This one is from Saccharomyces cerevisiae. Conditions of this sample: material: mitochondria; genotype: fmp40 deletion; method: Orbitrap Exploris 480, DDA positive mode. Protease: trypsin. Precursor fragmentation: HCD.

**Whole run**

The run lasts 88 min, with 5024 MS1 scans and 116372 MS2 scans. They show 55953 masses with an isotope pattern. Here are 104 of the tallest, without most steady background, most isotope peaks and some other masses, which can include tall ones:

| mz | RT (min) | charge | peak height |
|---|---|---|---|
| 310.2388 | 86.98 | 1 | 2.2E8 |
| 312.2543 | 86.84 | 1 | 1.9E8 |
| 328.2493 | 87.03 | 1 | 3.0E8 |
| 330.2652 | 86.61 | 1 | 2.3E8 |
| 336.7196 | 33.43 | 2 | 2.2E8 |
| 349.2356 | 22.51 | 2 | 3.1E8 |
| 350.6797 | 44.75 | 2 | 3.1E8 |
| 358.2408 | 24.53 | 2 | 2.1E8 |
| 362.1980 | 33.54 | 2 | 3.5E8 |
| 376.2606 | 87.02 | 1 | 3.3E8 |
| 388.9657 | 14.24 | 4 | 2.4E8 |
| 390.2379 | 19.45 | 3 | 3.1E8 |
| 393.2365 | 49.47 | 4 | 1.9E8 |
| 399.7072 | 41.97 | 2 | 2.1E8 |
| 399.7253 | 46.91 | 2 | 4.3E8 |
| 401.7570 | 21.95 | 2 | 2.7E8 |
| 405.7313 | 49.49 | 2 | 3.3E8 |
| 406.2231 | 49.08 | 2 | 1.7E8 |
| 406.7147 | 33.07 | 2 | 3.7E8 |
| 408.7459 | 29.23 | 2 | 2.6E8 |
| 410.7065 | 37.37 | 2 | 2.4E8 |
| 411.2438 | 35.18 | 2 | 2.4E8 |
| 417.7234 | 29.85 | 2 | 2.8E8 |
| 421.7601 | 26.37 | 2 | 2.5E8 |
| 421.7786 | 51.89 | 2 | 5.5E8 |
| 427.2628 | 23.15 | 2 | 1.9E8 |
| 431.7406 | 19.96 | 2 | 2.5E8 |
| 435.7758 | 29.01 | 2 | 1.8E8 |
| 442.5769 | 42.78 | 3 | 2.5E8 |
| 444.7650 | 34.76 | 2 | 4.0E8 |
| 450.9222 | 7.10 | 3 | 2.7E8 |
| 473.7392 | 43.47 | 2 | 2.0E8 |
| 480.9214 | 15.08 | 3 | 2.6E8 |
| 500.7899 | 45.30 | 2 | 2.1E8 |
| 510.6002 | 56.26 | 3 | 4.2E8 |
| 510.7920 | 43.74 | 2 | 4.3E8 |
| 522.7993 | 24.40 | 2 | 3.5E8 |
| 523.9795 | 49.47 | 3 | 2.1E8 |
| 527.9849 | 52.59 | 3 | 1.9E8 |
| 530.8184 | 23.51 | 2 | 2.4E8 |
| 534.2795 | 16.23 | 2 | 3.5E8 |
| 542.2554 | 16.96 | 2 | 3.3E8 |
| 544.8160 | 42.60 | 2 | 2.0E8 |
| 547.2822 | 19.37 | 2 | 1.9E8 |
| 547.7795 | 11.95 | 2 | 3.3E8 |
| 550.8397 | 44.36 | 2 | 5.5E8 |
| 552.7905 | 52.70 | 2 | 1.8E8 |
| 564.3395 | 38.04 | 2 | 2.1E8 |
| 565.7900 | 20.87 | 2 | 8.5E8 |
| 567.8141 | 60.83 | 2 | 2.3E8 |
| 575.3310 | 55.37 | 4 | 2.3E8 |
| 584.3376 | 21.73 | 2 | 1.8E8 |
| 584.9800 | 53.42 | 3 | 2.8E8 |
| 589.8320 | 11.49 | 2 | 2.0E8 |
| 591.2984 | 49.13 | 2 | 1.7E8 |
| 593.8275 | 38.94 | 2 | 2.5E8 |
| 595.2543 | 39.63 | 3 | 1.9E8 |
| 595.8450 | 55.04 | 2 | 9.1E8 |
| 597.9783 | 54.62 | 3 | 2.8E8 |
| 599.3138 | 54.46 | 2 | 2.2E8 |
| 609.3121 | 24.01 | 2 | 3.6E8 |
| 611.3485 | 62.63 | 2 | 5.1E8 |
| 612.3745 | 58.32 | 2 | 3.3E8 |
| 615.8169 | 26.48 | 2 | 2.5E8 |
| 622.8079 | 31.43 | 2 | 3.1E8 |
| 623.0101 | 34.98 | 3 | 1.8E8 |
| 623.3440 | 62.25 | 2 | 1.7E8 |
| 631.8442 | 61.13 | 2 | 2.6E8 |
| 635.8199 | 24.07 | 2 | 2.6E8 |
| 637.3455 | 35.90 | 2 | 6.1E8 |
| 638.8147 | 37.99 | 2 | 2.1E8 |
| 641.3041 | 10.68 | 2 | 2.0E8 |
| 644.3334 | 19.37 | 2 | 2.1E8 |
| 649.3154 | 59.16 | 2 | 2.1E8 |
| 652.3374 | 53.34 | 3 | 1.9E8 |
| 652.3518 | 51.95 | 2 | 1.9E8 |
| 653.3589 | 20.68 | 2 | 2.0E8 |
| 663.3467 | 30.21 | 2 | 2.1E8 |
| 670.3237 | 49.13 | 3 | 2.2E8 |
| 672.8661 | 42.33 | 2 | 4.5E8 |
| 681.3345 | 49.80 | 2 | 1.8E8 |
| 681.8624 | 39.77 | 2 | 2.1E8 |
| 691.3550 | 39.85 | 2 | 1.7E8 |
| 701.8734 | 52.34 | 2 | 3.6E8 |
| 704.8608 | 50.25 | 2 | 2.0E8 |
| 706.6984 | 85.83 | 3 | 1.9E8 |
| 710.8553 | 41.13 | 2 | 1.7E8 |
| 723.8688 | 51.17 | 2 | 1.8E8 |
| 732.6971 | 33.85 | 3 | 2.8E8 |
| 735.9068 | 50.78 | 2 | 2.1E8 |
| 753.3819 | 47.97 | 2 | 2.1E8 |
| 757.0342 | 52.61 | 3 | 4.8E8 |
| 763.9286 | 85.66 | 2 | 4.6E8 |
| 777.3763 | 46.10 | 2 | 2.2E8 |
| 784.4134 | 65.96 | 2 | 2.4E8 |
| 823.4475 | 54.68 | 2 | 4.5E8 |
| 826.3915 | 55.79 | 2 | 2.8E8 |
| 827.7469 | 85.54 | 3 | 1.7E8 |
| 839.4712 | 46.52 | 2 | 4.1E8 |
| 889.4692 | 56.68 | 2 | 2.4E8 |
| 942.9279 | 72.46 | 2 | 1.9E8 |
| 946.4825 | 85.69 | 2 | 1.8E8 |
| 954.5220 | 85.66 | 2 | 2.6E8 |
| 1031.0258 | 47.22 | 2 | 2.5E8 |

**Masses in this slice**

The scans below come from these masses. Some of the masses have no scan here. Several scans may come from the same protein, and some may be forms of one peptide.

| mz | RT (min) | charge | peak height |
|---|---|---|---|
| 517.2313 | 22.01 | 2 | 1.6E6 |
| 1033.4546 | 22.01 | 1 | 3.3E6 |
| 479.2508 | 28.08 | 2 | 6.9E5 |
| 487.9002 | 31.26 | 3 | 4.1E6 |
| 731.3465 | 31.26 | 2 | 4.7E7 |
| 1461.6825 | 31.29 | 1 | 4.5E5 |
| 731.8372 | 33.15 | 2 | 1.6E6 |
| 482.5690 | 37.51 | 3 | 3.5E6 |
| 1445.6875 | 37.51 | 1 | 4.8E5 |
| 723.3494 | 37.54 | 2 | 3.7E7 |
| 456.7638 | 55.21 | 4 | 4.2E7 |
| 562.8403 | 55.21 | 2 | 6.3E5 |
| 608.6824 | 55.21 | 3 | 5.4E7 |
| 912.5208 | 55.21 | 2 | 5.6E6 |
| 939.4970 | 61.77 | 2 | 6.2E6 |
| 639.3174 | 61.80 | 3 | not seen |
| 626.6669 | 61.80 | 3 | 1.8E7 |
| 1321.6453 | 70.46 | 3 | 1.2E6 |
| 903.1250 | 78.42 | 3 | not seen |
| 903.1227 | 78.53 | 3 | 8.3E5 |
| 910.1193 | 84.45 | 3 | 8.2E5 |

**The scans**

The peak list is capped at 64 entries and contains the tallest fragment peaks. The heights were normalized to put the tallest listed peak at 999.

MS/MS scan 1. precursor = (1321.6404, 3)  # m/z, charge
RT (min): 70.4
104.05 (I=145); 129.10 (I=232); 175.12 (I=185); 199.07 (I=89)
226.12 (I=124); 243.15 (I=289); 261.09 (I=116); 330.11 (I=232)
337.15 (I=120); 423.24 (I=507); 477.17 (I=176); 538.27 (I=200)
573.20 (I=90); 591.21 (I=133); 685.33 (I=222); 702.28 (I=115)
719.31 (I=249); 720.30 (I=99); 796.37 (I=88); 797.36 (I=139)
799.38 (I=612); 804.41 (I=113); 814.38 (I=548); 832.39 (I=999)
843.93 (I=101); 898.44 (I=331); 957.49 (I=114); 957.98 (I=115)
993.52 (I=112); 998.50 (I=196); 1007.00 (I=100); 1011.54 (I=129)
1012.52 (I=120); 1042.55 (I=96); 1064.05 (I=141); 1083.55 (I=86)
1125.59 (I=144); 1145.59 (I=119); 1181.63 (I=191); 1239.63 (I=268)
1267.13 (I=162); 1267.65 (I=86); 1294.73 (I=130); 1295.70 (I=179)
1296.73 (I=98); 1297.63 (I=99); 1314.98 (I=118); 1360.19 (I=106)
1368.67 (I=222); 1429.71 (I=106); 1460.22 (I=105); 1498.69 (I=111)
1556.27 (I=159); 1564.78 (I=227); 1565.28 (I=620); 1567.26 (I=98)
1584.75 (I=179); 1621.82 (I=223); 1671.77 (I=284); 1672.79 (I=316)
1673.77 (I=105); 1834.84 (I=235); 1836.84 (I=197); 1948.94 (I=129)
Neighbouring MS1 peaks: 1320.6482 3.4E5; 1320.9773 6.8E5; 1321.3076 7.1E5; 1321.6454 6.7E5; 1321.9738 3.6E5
Candidate sequences:
* ESMENKLPLSLADKENN[Deamidated]VIYSSEENNLVNFDTFR isolated at M+2, tentative, 55%
* ESMENKLPLSLADKEN[Deamidated]NVIYSSEENNLVNFDTFR isolated at M+2, speculative, 35%
Source protein: Glycerol-3-phosphate dehydrogenase, mitochondrial (GUT2, P32191)
Annotated peaks under the best match: 175.12 y_1 +R | 423.24 y_3 +TF | 538.27 y_4 +D | 685.33 y_5 +F | 799.38 y_6 +N | 898.44 y_7 +V | 1011.54 y_8 +L | 1125.59 y_9 +N | 1239.63 y_10 +N | 1368.67 y_11 +E | 1584.75 y_13 +SE | 1671.77 y_14 +S | 1834.84 y_15 +Y | 1267.13 y_21 2+ | 1460.22 y_25 2+ | 1565.28 y_27 2+ +PL | 1621.82 y_28 2+ +L | 477.17 b_4 | 591.21 b_5 +N | 719.31 b_6 +K | 832.39 b_7 +L | 1042.55 b_9 +PL | 957.98 b_17 2+ | 1064.05 b_19 2+ +VI | 1145.59 b_20 2+ +Y | 993.52 y_8-H2O | 1556.27 y_27-H2O 2+ | 199.07 b_2-H2O | 330.11 b_3-H2O | 573.20 b_5-H2O | 702.28 b_6-NH3 | 814.38 b_7-H2O | 1295.70 b_12-H2O | 998.50 b_18-H2O 2+ | 1314.98 precursor-H2O 3+ | 243.15 internal-NK | 261.09 internal-ME | 104.05 Imm-M

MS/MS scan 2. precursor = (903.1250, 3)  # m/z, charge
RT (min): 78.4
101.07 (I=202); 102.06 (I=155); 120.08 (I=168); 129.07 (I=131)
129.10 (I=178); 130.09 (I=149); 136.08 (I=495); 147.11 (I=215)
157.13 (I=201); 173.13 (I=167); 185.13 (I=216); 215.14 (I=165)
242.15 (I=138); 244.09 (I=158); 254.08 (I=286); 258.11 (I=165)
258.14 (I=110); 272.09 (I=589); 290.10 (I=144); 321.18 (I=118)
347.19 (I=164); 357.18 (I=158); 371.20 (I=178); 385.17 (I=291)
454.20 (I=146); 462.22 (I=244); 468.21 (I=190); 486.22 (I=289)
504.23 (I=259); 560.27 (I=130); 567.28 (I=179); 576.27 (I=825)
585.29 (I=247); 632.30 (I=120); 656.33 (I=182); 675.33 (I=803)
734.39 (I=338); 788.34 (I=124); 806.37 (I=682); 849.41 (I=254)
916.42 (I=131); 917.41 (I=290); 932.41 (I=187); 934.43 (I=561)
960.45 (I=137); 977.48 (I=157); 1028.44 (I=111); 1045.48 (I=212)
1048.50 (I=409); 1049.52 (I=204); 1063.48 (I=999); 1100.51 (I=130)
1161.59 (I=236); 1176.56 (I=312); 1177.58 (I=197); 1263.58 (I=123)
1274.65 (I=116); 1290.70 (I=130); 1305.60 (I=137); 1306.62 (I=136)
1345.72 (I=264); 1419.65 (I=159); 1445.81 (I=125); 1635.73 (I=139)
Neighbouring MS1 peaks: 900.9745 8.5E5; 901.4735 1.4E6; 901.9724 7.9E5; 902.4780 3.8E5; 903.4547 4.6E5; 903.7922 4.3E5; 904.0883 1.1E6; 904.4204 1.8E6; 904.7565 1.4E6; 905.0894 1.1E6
Candidate sequences:
* LAGAEEWTQNYVALLAQN[Deamidated]YHLSSK, firm, 98%
Source protein: Glycerol-3-phosphate dehydrogenase, mitochondrial (GUT2, P32191)
Annotated peaks: 147.11 y_1 +K | 321.18 y_3 +SS | 734.39 y_6 +YHL | 849.41 y_7 +N[Deamidated] | 977.48 y_8 +Q | 1048.50 y_9 +A | 1161.59 y_10 +L | 1345.72 y_12 +AL | 185.13 b_2 +LA | 242.15 b_3 +G | 1100.51 b_10 | 1263.58 b_11 +Y | 129.10 y_1-H2O | 130.09 y_1-NH3 | 960.45 y_8-NH3 | 157.13 a_2 | 258.11 internal-GAE | 101.07 Imm-Q | 102.06 Imm-E | 136.08 Imm-Y

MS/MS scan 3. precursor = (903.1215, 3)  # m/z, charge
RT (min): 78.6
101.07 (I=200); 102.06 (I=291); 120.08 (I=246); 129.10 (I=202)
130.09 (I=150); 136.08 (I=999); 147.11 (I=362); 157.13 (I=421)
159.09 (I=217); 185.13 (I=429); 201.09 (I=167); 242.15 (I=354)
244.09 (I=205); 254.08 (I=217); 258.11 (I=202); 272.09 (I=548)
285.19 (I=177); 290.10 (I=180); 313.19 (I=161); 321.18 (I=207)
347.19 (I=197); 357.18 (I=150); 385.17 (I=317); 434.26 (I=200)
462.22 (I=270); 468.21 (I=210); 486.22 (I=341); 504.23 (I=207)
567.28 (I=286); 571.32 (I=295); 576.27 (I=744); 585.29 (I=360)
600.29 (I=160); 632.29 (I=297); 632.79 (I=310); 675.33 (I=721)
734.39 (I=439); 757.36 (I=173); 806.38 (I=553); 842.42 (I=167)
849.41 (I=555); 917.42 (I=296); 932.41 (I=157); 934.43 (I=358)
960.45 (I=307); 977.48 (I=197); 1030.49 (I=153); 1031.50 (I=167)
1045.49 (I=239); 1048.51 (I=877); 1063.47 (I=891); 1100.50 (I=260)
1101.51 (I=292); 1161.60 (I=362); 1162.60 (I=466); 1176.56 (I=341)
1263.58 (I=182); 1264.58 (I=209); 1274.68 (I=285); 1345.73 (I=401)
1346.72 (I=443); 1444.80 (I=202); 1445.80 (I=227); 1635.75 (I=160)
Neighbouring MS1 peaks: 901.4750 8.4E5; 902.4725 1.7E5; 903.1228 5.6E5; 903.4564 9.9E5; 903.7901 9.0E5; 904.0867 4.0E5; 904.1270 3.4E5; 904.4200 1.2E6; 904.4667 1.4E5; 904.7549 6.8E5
The same precursor as scan 2 and at about the same time. The peaks in common include that scan's y_1, y_3, y_6, y_7, y_8, y_9, y_10 and y_12.
Candidate sequences:
* LAGAEEWTQNYVALLAQN[Deamidated]YHLSSK, firm, 99%
Source protein: Glycerol-3-phosphate dehydrogenase, mitochondrial (GUT2, P32191)
Annotated peaks: 147.11 y_1 +K | 321.18 y_3 +SS | 434.26 y_4 +L | 571.32 y_5 +H | 734.39 y_6 +Y | 849.41 y_7 +N[Deamidated] | 977.48 y_8 +Q | 1048.51 y_9 +A | 1161.60 y_10 +L | 1274.68 y_11 +L | 1345.73 y_12 +A | 1444.80 y_13 +V | 185.13 b_2 +LA | 242.15 b_3 +G | 313.19 b_4 +A | 757.36 b_7 +EEW | 1100.50 b_10 +TQN | 1263.58 b_11 +Y | 129.10 y_1-H2O | 130.09 y_1-NH3 | 960.45 y_8-NH3 | 1030.49 y_9-H2O | 1031.50 y_9-NH3 | 157.13 a_2 | 285.19 a_4 | 201.09 internal-AE | 244.09 internal-QN[Deamidated] | 258.11 internal-GAE | 101.07 Imm-Q | 102.06 Imm-E | 136.08 Imm-Y | 159.09 Imm-W | 1101.51 b_10 isotope | 1162.60 y_10 isotope | 1264.58 b_11 isotope | 1346.72 y_12 isotope | 1445.80 y_13 isotope

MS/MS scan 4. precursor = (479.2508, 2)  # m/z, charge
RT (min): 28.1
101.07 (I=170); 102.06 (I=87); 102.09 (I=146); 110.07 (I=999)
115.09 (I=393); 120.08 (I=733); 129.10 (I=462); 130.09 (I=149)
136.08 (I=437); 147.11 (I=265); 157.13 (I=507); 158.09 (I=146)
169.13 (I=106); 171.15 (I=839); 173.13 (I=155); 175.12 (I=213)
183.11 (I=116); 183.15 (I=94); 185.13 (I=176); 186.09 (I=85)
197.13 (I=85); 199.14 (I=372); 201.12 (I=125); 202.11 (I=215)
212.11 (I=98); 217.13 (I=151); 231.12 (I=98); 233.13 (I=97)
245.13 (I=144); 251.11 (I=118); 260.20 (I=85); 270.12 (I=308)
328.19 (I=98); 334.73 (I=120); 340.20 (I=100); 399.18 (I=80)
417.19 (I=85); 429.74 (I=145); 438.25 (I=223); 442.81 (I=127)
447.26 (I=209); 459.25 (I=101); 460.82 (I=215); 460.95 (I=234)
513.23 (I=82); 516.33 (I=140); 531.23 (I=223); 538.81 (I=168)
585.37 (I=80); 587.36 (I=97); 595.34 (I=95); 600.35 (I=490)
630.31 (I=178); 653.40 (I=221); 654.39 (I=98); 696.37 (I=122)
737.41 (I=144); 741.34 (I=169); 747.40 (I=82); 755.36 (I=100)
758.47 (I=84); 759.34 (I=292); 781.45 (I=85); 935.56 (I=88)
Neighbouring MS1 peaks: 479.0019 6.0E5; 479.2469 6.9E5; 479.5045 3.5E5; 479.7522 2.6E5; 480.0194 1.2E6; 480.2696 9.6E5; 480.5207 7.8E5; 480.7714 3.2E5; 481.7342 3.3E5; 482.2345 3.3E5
Candidate sequences:
* VVEVGGFHN, good, 90%
Source protein: Glycerol-3-phosphate dehydrogenase, mitochondrial (GUT2, P32191)
Annotated peaks: 270.12 y_2 +HN | 417.19 y_3 +F | 531.23 y_5 +GG | 630.31 y_6 +V | 759.34 y_7 +E | 199.14 b_2 +VV | 328.19 b_3 +E | 399.18 y_3-H2O | 741.34 y_7-H2O | 171.15 a_2 | 102.06 Imm-E | 110.07 Imm-H | 120.08 Imm-F

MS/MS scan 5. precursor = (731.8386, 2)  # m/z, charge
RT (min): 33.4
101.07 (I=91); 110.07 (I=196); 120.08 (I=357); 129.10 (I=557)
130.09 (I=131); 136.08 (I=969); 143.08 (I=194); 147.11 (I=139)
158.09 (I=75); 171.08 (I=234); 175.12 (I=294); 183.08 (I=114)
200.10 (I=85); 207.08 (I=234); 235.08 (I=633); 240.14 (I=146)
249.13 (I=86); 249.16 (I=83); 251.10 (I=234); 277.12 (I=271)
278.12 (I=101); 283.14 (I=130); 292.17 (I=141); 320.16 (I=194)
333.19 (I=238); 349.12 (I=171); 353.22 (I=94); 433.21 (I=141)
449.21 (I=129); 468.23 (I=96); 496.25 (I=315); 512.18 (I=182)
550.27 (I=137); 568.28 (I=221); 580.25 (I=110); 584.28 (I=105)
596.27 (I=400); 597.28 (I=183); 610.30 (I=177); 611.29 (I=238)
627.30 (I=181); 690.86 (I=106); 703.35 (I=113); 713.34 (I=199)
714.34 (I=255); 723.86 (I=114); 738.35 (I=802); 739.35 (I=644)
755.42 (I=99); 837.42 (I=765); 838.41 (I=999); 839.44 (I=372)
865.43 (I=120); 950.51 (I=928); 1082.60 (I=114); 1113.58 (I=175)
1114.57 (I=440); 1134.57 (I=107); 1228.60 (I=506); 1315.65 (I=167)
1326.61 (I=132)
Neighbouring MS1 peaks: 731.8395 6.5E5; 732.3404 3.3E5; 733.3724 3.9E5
Candidate sequences:
* M[Oxidation]SNYLVQN[Deamidated]YGTR, fair, 75%
* M[Oxidation]SNYLVQ[Deamidated]NYGTR, speculative, 10%
Source protein: Glycerol-3-phosphate dehydrogenase, mitochondrial (GUT2, P32191)
Annotated peaks under the best match: 175.12 y_1 +R | 333.19 y_3 +GT | 496.25 y_4 +Y | 611.29 y_5 +N[Deamidated] | 739.35 y_6 +Q | 838.41 y_7 +V | 1114.57 y_9 +YL | 1228.60 y_10 +N | 1315.65 y_11 +S | 235.08 b_2 +M[Oxidation]S | 349.12 b_3 +N | 512.18 b_4 +Y | 158.09 y_1-NH3 | 171.08 b_2-CH4SO | 207.08 a_2 | 101.07 Imm-Q | 136.08 Imm-Y

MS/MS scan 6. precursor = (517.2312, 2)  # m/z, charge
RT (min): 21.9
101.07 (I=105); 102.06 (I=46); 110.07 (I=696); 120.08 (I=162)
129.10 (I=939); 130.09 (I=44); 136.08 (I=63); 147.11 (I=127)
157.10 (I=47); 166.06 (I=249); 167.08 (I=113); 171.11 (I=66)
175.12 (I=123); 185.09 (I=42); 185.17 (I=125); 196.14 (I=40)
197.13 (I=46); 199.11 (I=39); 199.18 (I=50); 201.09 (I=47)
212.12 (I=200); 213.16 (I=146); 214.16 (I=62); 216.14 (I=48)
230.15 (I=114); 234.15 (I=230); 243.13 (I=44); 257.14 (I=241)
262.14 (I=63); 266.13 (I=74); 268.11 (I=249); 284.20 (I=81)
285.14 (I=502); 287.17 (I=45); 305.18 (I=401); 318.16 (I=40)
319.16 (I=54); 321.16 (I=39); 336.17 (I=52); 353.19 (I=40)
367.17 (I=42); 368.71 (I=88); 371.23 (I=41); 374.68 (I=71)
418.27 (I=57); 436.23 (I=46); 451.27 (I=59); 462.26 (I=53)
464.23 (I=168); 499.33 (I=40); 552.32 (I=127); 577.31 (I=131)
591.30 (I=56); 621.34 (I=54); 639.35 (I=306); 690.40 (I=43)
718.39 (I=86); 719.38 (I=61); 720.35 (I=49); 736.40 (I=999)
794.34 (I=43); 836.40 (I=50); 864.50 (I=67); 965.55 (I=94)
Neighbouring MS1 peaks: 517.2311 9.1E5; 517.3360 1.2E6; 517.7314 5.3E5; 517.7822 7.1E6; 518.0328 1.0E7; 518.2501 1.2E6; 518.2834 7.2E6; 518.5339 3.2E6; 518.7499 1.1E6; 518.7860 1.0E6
Candidate sequences:
* [Gln->pyro-Glu]-QMAEETVDK, good, 90%
Source protein: Glycerol-3-phosphate dehydrogenase, mitochondrial (GUT2, P32191)
Annotated peaks: 147.11 y_1 +K | 262.14 y_2 +D | 462.26 y_4 +TV | 591.30 y_5 +E | 720.35 y_6 +E | 129.10 y_1-H2O | 130.09 y_1-NH3 | 101.07 Imm-Q | 102.06 Imm-E
Probable second peptide in the scan: FHPTHQIIETKPSTLYR (4+), giving 175.12 y_1 | 285.14 b_2 | 451.27 y_3 | 552.32 y_4 | 639.35 y_5 | 736.40 y_6 | 864.50 y_7 | 965.55 y_8

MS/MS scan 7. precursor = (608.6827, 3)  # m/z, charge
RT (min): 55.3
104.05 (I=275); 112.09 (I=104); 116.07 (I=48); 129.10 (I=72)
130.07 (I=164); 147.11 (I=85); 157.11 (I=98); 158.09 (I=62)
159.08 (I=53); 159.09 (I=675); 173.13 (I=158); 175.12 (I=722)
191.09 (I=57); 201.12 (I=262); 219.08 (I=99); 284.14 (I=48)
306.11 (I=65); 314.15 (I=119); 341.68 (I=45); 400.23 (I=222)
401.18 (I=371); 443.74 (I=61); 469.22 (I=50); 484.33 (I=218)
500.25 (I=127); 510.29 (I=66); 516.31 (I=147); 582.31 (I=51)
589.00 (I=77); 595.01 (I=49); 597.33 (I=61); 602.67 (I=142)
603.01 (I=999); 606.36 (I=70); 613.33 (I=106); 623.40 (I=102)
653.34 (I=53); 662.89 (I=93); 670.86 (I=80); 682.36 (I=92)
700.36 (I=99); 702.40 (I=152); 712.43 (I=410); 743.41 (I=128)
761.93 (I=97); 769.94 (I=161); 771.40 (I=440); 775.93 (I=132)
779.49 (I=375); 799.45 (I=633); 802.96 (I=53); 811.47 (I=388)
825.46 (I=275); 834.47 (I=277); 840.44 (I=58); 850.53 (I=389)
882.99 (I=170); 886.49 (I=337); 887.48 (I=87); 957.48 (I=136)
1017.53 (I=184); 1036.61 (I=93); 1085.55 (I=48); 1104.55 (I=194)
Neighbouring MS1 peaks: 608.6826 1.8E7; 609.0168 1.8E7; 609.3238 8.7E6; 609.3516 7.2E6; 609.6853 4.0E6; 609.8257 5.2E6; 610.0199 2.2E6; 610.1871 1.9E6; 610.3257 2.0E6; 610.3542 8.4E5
Candidate sequences:
* REDVLSAWAGVRPLVR, firm, 99%
Source protein: Glycerol-3-phosphate dehydrogenase, mitochondrial (GUT2, P32191)
Annotated peaks: 175.12 y_1 +R | 484.33 y_4 +PLV | 606.36 y_11 2+ | 662.89 y_12 2+ +L | 712.43 y_13 2+ +V | 769.94 y_14 2+ +D | 834.47 y_15 2+ +E | 401.18 b_3 +RED | 500.25 b_4 +V | 613.33 b_5 +L | 700.36 b_6 +S | 771.40 b_7 +A | 957.48 b_8 +W | 1085.55 b_10 +AG | 670.86 b_12 2+ +VR | 775.93 b_14 2+ +PL | 825.46 b_15 2+ +V | 157.11 y_1-H2O | 158.09 y_1-NH3 | 623.40 y_5-NH3 | 779.49 y_7-NH3 | 850.53 y_8-NH3 | 1036.61 y_9-NH3 | 682.36 b_6-H2O | 341.68 b_6-H2O 2+ | 743.41 a_7 | 602.67 precursor-H2O 3+ | 603.01 precursor-NH3 3+ | 159.08 internal-SA | 112.09 Imm-R-NH3 | 159.09 Imm-W
Probable second peptide in the scan: LSMSPWGQLAK (2+), giving 147.11 y_1 | 201.12 b_2 | 516.31 y_5 | 702.40 y_6 | 799.45 y_7 | 886.49 y_8 | 1017.53 y_9

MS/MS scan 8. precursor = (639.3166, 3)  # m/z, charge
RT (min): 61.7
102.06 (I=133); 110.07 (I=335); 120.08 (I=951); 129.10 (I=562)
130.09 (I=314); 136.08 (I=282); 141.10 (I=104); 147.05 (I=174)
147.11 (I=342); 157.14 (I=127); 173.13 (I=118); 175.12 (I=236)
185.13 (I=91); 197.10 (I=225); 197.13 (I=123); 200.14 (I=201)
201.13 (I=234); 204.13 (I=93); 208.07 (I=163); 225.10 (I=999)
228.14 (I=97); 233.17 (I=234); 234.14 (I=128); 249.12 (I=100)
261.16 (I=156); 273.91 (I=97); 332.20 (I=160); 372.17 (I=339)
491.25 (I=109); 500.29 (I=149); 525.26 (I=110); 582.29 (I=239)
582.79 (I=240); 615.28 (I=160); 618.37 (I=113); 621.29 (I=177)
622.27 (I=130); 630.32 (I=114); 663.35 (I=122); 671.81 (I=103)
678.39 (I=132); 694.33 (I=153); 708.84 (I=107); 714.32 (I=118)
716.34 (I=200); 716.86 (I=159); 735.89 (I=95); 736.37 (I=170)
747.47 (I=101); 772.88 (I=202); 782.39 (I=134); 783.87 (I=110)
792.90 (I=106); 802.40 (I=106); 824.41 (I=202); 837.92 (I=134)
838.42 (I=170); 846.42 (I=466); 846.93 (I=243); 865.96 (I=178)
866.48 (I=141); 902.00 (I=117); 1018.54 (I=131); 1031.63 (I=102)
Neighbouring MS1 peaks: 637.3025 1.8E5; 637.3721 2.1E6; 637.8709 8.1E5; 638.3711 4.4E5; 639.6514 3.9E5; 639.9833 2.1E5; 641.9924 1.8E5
Candidate sequences:
* SHFLFTSDNGLITIAGGK with a calcium ion in place of two protons (+37.947 Da) (unlocalised), tentative, 40%
Source protein: Glycerol-3-phosphate dehydrogenase, mitochondrial (GUT2, P32191), if the peptide is right
Annotated peaks: 147.11 y_1 +K | 204.13 y_2 +G | 261.16 y_3 +G | 332.20 y_4 +A | 716.34 y_14 2+ | 772.88 y_15 2+ +L | 846.42 y_16 2+ +F | 225.10 b_2 +SH | 372.17 b_3 +F | 129.10 y_1-H2O | 130.09 y_1-NH3 | 837.92 y_16-NH3 2+ | 802.40 b_7-H2O | 783.87 b_14-H2O 2+ | 197.10 a_2 | 157.14 internal-IA-CO | 185.13 internal-IA | 249.12 internal-FT | 110.07 Imm-H | 120.08 Imm-F | 838.42 y_16-NH3 2+ isotope

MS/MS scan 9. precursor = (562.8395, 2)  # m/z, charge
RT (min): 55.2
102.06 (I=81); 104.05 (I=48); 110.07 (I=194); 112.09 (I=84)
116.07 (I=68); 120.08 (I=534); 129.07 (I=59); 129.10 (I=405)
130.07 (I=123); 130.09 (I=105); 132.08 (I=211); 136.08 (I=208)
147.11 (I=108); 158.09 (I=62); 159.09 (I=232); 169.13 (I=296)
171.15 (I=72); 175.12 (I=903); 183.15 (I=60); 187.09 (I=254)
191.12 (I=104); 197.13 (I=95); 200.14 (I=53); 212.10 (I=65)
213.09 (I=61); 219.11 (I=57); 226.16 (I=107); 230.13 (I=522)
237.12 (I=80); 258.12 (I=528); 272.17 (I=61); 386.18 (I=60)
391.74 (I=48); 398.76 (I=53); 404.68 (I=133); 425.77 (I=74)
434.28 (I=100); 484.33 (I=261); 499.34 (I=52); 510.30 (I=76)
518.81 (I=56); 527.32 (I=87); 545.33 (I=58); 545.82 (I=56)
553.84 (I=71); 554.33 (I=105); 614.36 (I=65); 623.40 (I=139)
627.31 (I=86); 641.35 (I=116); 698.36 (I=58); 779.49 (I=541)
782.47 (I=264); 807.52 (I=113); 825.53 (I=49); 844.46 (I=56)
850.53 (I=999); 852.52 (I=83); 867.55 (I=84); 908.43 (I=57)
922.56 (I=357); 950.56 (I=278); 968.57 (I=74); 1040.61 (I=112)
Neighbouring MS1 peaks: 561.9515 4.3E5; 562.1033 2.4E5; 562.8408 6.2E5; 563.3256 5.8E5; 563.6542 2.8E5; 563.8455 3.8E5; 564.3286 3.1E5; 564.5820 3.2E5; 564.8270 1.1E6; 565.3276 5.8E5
Against scan 7, the neutral mass is about 699.36 Da lighter. The two peak together, so the shorter may have broken off the longer in the ion source. Recurring here: that scan's y_1 and y_4. Shifted by that mass: that scan's b_8 to 258.12 (b_2 here), b_10 to 386.18 (b_4 here).
Candidate sequences:
* AWAGVRPLVR, firm, 99%
Source protein: Glycerol-3-phosphate dehydrogenase, mitochondrial (GUT2, P32191)
Annotated peaks: 175.12 y_1 +R | 484.33 y_4 +PLV | 398.76 y_7 2+ +GVR | 867.55 y_8 +A | 434.28 y_8 2+ | 527.32 y_9 2+ +W | 258.12 b_2 +AW | 386.18 b_4 +AG | 641.35 b_6 +VR | 950.56 b_9 +PLV | 158.09 y_1-NH3 | 623.40 y_5-NH3 | 779.49 y_7-NH3 | 850.53 y_8-NH3 | 425.77 y_8-NH3 2+ | 518.81 y_9-NH3 2+ | 230.13 a_2 | 922.56 a_9 | 553.84 precursor-H2O 2+ | 554.33 precursor-NH3 2+ | 129.07 internal-AG | 112.09 Imm-R-NH3 | 159.09 Imm-W

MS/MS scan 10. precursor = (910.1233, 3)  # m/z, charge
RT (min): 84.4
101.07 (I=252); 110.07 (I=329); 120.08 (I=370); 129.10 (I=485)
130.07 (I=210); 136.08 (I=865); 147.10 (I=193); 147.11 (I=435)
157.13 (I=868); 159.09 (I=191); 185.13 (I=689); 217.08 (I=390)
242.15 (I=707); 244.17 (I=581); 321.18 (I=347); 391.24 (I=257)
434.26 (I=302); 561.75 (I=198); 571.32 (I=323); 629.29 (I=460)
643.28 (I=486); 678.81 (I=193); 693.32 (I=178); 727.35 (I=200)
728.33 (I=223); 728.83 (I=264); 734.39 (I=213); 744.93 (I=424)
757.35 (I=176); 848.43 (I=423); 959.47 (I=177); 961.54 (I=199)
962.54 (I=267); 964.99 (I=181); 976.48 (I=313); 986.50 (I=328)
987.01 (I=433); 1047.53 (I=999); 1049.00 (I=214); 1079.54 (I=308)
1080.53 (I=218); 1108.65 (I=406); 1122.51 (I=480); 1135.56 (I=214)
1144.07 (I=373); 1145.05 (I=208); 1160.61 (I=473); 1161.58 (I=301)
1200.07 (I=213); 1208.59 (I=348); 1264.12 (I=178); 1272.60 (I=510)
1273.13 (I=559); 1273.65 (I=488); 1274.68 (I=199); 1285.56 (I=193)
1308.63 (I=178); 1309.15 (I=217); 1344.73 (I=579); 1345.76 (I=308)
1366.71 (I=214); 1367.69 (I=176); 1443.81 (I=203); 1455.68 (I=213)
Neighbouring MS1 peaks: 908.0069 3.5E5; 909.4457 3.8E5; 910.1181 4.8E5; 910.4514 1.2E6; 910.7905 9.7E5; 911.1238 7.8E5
Candidate sequences: no reliable match

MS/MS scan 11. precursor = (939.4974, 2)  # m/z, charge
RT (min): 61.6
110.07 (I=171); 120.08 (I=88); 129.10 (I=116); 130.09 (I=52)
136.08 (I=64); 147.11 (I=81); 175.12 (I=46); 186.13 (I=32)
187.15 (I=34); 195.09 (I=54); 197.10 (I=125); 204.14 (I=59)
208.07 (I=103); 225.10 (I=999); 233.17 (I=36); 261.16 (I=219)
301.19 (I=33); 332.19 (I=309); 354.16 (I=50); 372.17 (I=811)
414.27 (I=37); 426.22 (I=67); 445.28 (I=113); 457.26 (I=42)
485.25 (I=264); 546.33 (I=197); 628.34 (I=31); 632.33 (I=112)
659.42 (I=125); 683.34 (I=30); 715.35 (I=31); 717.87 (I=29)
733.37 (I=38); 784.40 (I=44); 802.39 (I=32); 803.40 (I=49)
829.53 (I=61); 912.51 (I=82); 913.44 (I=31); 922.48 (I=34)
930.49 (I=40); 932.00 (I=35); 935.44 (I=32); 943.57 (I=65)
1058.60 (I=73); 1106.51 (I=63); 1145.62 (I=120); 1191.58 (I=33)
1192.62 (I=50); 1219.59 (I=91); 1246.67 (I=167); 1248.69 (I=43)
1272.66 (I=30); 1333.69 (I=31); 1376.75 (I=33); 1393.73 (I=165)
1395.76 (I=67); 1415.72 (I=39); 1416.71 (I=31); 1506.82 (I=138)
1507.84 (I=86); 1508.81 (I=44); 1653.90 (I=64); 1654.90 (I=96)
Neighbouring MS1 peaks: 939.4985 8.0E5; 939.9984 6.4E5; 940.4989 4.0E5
Candidate sequences:
* SHFLFTSDNGLITIAGGK, firm, 99%
Source protein: Glycerol-3-phosphate dehydrogenase, mitochondrial (GUT2, P32191)
Annotated peaks: 147.11 y_1 +K | 204.14 y_2 +G | 261.16 y_3 +G | 332.19 y_4 +A | 445.28 y_5 +I | 546.33 y_6 +T | 659.42 y_7 +I | 829.53 y_9 +GL | 943.57 y_10 +N | 1058.60 y_11 +D | 1145.62 y_12 +S | 1246.67 y_13 +T | 1393.73 y_14 +F | 1506.82 y_15 +L | 1653.90 y_16 +F | 225.10 b_2 +SH | 372.17 b_3 +F | 485.25 b_4 +L | 632.33 b_5 +F | 733.37 b_6 +T | 935.44 b_8 +SD | 1106.51 b_10 +NG | 1219.59 b_11 +L | 129.10 y_1-H2O | 130.09 y_1-NH3 | 186.13 y_2-H2O | 354.16 b_3-H2O | 715.35 b_6-H2O | 802.39 b_7-H2O | 1415.72 b_13-H2O | 1416.71 b_13-NH3 | 197.10 a_2 | 457.26 a_4 | 1191.58 a_11 | 930.49 precursor-H2O 2+ | 110.07 Imm-H | 120.08 Imm-F | 1654.90 y_16 isotope

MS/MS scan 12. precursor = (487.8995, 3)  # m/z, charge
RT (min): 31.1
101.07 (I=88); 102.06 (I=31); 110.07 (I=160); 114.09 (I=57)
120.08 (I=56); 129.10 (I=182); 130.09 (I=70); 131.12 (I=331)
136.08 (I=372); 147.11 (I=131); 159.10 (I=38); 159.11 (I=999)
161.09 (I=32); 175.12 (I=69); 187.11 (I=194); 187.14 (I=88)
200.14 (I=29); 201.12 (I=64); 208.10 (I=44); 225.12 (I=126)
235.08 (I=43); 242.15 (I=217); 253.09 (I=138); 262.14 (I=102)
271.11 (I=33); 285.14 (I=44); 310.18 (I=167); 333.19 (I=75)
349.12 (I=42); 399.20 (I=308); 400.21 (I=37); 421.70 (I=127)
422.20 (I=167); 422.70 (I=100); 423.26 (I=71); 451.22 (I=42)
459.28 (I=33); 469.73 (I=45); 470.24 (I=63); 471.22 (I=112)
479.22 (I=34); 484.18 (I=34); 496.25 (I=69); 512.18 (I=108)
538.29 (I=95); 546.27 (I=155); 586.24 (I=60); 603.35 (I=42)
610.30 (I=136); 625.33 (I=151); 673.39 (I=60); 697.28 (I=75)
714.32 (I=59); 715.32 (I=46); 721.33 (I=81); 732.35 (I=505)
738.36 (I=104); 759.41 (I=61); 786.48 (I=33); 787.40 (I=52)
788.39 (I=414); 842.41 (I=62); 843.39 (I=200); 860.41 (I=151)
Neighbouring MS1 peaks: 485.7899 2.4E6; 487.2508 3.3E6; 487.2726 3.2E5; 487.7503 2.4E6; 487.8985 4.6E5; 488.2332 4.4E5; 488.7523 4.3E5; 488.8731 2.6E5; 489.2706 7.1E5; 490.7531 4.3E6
Candidate sequences:
* M[Oxidation]SNYLVQNYGTR, good, 90%
Source protein: Glycerol-3-phosphate dehydrogenase, mitochondrial (GUT2, P32191)
Annotated peaks: 175.12 y_1 +R | 333.19 y_3 +GT | 496.25 y_4 +Y | 610.30 y_5 +N | 738.36 y_6 +Q | 235.08 b_2 +M[Oxidation]S | 349.12 b_3 +N | 512.18 b_4 +Y | 479.22 y_4-NH3 | 721.33 y_6-NH3 | 484.18 a_4 | 101.07 Imm-Q | 136.08 Imm-Y
Probable second peptide in the scan: IQWFHDK (2+), giving 147.11 y_1 | 242.15 b_2 | 262.14 y_2 | 399.20 y_3 | 546.27 y_4 | 732.35 y_5 | 860.41 y_6

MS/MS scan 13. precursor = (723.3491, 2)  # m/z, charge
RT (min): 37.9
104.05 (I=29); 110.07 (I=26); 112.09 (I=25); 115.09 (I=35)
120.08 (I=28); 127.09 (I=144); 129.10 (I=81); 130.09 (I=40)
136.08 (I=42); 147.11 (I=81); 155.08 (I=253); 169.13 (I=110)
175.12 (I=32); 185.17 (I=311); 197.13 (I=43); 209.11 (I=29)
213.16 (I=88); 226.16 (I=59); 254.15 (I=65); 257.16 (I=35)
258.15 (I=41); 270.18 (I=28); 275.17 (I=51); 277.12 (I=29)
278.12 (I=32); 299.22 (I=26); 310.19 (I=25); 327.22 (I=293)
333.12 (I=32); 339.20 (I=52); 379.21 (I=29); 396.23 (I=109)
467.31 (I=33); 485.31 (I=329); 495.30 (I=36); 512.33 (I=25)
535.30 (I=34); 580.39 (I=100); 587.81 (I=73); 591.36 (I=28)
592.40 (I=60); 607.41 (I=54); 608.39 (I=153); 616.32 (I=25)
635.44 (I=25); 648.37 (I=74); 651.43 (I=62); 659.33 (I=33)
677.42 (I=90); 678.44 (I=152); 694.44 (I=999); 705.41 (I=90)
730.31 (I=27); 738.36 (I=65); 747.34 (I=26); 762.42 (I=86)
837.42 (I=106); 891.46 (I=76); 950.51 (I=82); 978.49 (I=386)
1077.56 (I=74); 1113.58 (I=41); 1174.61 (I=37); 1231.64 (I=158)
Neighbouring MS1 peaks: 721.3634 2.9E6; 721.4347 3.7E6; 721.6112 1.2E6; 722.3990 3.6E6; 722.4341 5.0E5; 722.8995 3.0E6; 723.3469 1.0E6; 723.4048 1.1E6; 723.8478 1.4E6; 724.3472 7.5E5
Relative to scan 12, the neutral mass is about 15.99 Da lighter. Recurring here: that scan's y_1 and y_6. Shifted by that mass: that scan's b_3 to 333.12.
Candidate sequences:
* MSNYLVQNYGTR, good, 90%
Source protein: Glycerol-3-phosphate dehydrogenase, mitochondrial (GUT2, P32191)
Annotated peaks: 175.12 y_1 +R | 738.36 y_6 | 837.42 y_7 +V | 950.51 y_8 +L | 1113.58 y_9 +Y | 333.12 b_3 +MSN | 104.05 Imm-M | 112.09 Imm-R-NH3 | 136.08 Imm-Y
Probable second peptide in the scan: LVGPVSENYPLQK (2+), giving 147.11 y_1 | 213.16 b_2 | 270.18 b_3 | 275.17 y_2 | 485.31 y_4 | 648.37 y_5 | 762.42 y_6 | 891.46 y_7 | 978.49 y_8 | 1077.56 y_9 | 1174.61 y_10 | 1231.64 y_11

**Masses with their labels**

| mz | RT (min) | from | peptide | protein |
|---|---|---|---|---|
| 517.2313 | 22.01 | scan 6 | [Gln->pyro-Glu]-QMAEETVDK | GUT2 |
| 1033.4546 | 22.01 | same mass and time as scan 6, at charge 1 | [Gln->pyro-Glu]-QMAEETVDK | GUT2 |
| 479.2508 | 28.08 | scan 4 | VVEVGGFHN | GUT2 |
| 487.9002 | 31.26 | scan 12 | M[Oxidation]SNYLVQNYGTR | GUT2 |
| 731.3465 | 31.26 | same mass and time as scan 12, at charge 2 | M[Oxidation]SNYLVQNYGTR | GUT2 |
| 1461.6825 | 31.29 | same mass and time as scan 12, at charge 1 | M[Oxidation]SNYLVQNYGTR | GUT2 |
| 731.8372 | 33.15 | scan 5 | M[Oxidation]SNYLVQN[Deamidated]YGTR (site uncertain) | GUT2 |
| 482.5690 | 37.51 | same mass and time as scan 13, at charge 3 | MSNYLVQNYGTR | GUT2 |
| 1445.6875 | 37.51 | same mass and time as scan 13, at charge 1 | MSNYLVQNYGTR | GUT2 |
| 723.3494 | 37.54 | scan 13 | MSNYLVQNYGTR | GUT2 |
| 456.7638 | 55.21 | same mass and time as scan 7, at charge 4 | REDVLSAWAGVRPLVR | GUT2 |
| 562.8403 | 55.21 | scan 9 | AWAGVRPLVR | GUT2 |
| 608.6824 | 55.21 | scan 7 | REDVLSAWAGVRPLVR | GUT2 |
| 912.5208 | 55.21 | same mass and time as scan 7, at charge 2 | REDVLSAWAGVRPLVR | GUT2 |
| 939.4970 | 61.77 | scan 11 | SHFLFTSDNGLITIAGGK | GUT2 |
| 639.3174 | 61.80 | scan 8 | SHFLFTSDNGLITIAGGK, carrying a calcium ion in place of two protons (+37.947 Da) at an undetermined site (only a guess) | GUT2, if the peptide is right |
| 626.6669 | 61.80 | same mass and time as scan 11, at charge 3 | SHFLFTSDNGLITIAGGK | GUT2 |
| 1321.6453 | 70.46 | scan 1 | ESMENKLPLSLADKENN[Deamidated]VIYSSEENNLVNFDTFR isolated at M+2 (uncertain) | GUT2 |
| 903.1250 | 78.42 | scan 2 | LAGAEEWTQNYVALLAQN[Deamidated]YHLSSK | GUT2 |
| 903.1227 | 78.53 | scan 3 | LAGAEEWTQNYVALLAQN[Deamidated]YHLSSK | GUT2 |
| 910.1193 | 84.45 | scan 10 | unassigned | - |

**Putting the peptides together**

- Scans 1, 2, 3, 4, 5, 6, 7, 9, 11, 12 and 13: 8 peptides of Glycerol-3-phosphate dehydrogenase, mitochondrial (GUT2, P32191). These scans cover residues 408-423, 444-461, 467-484, 495-530 and 540-573 of its 649 residues. Scan 8 may belong here too.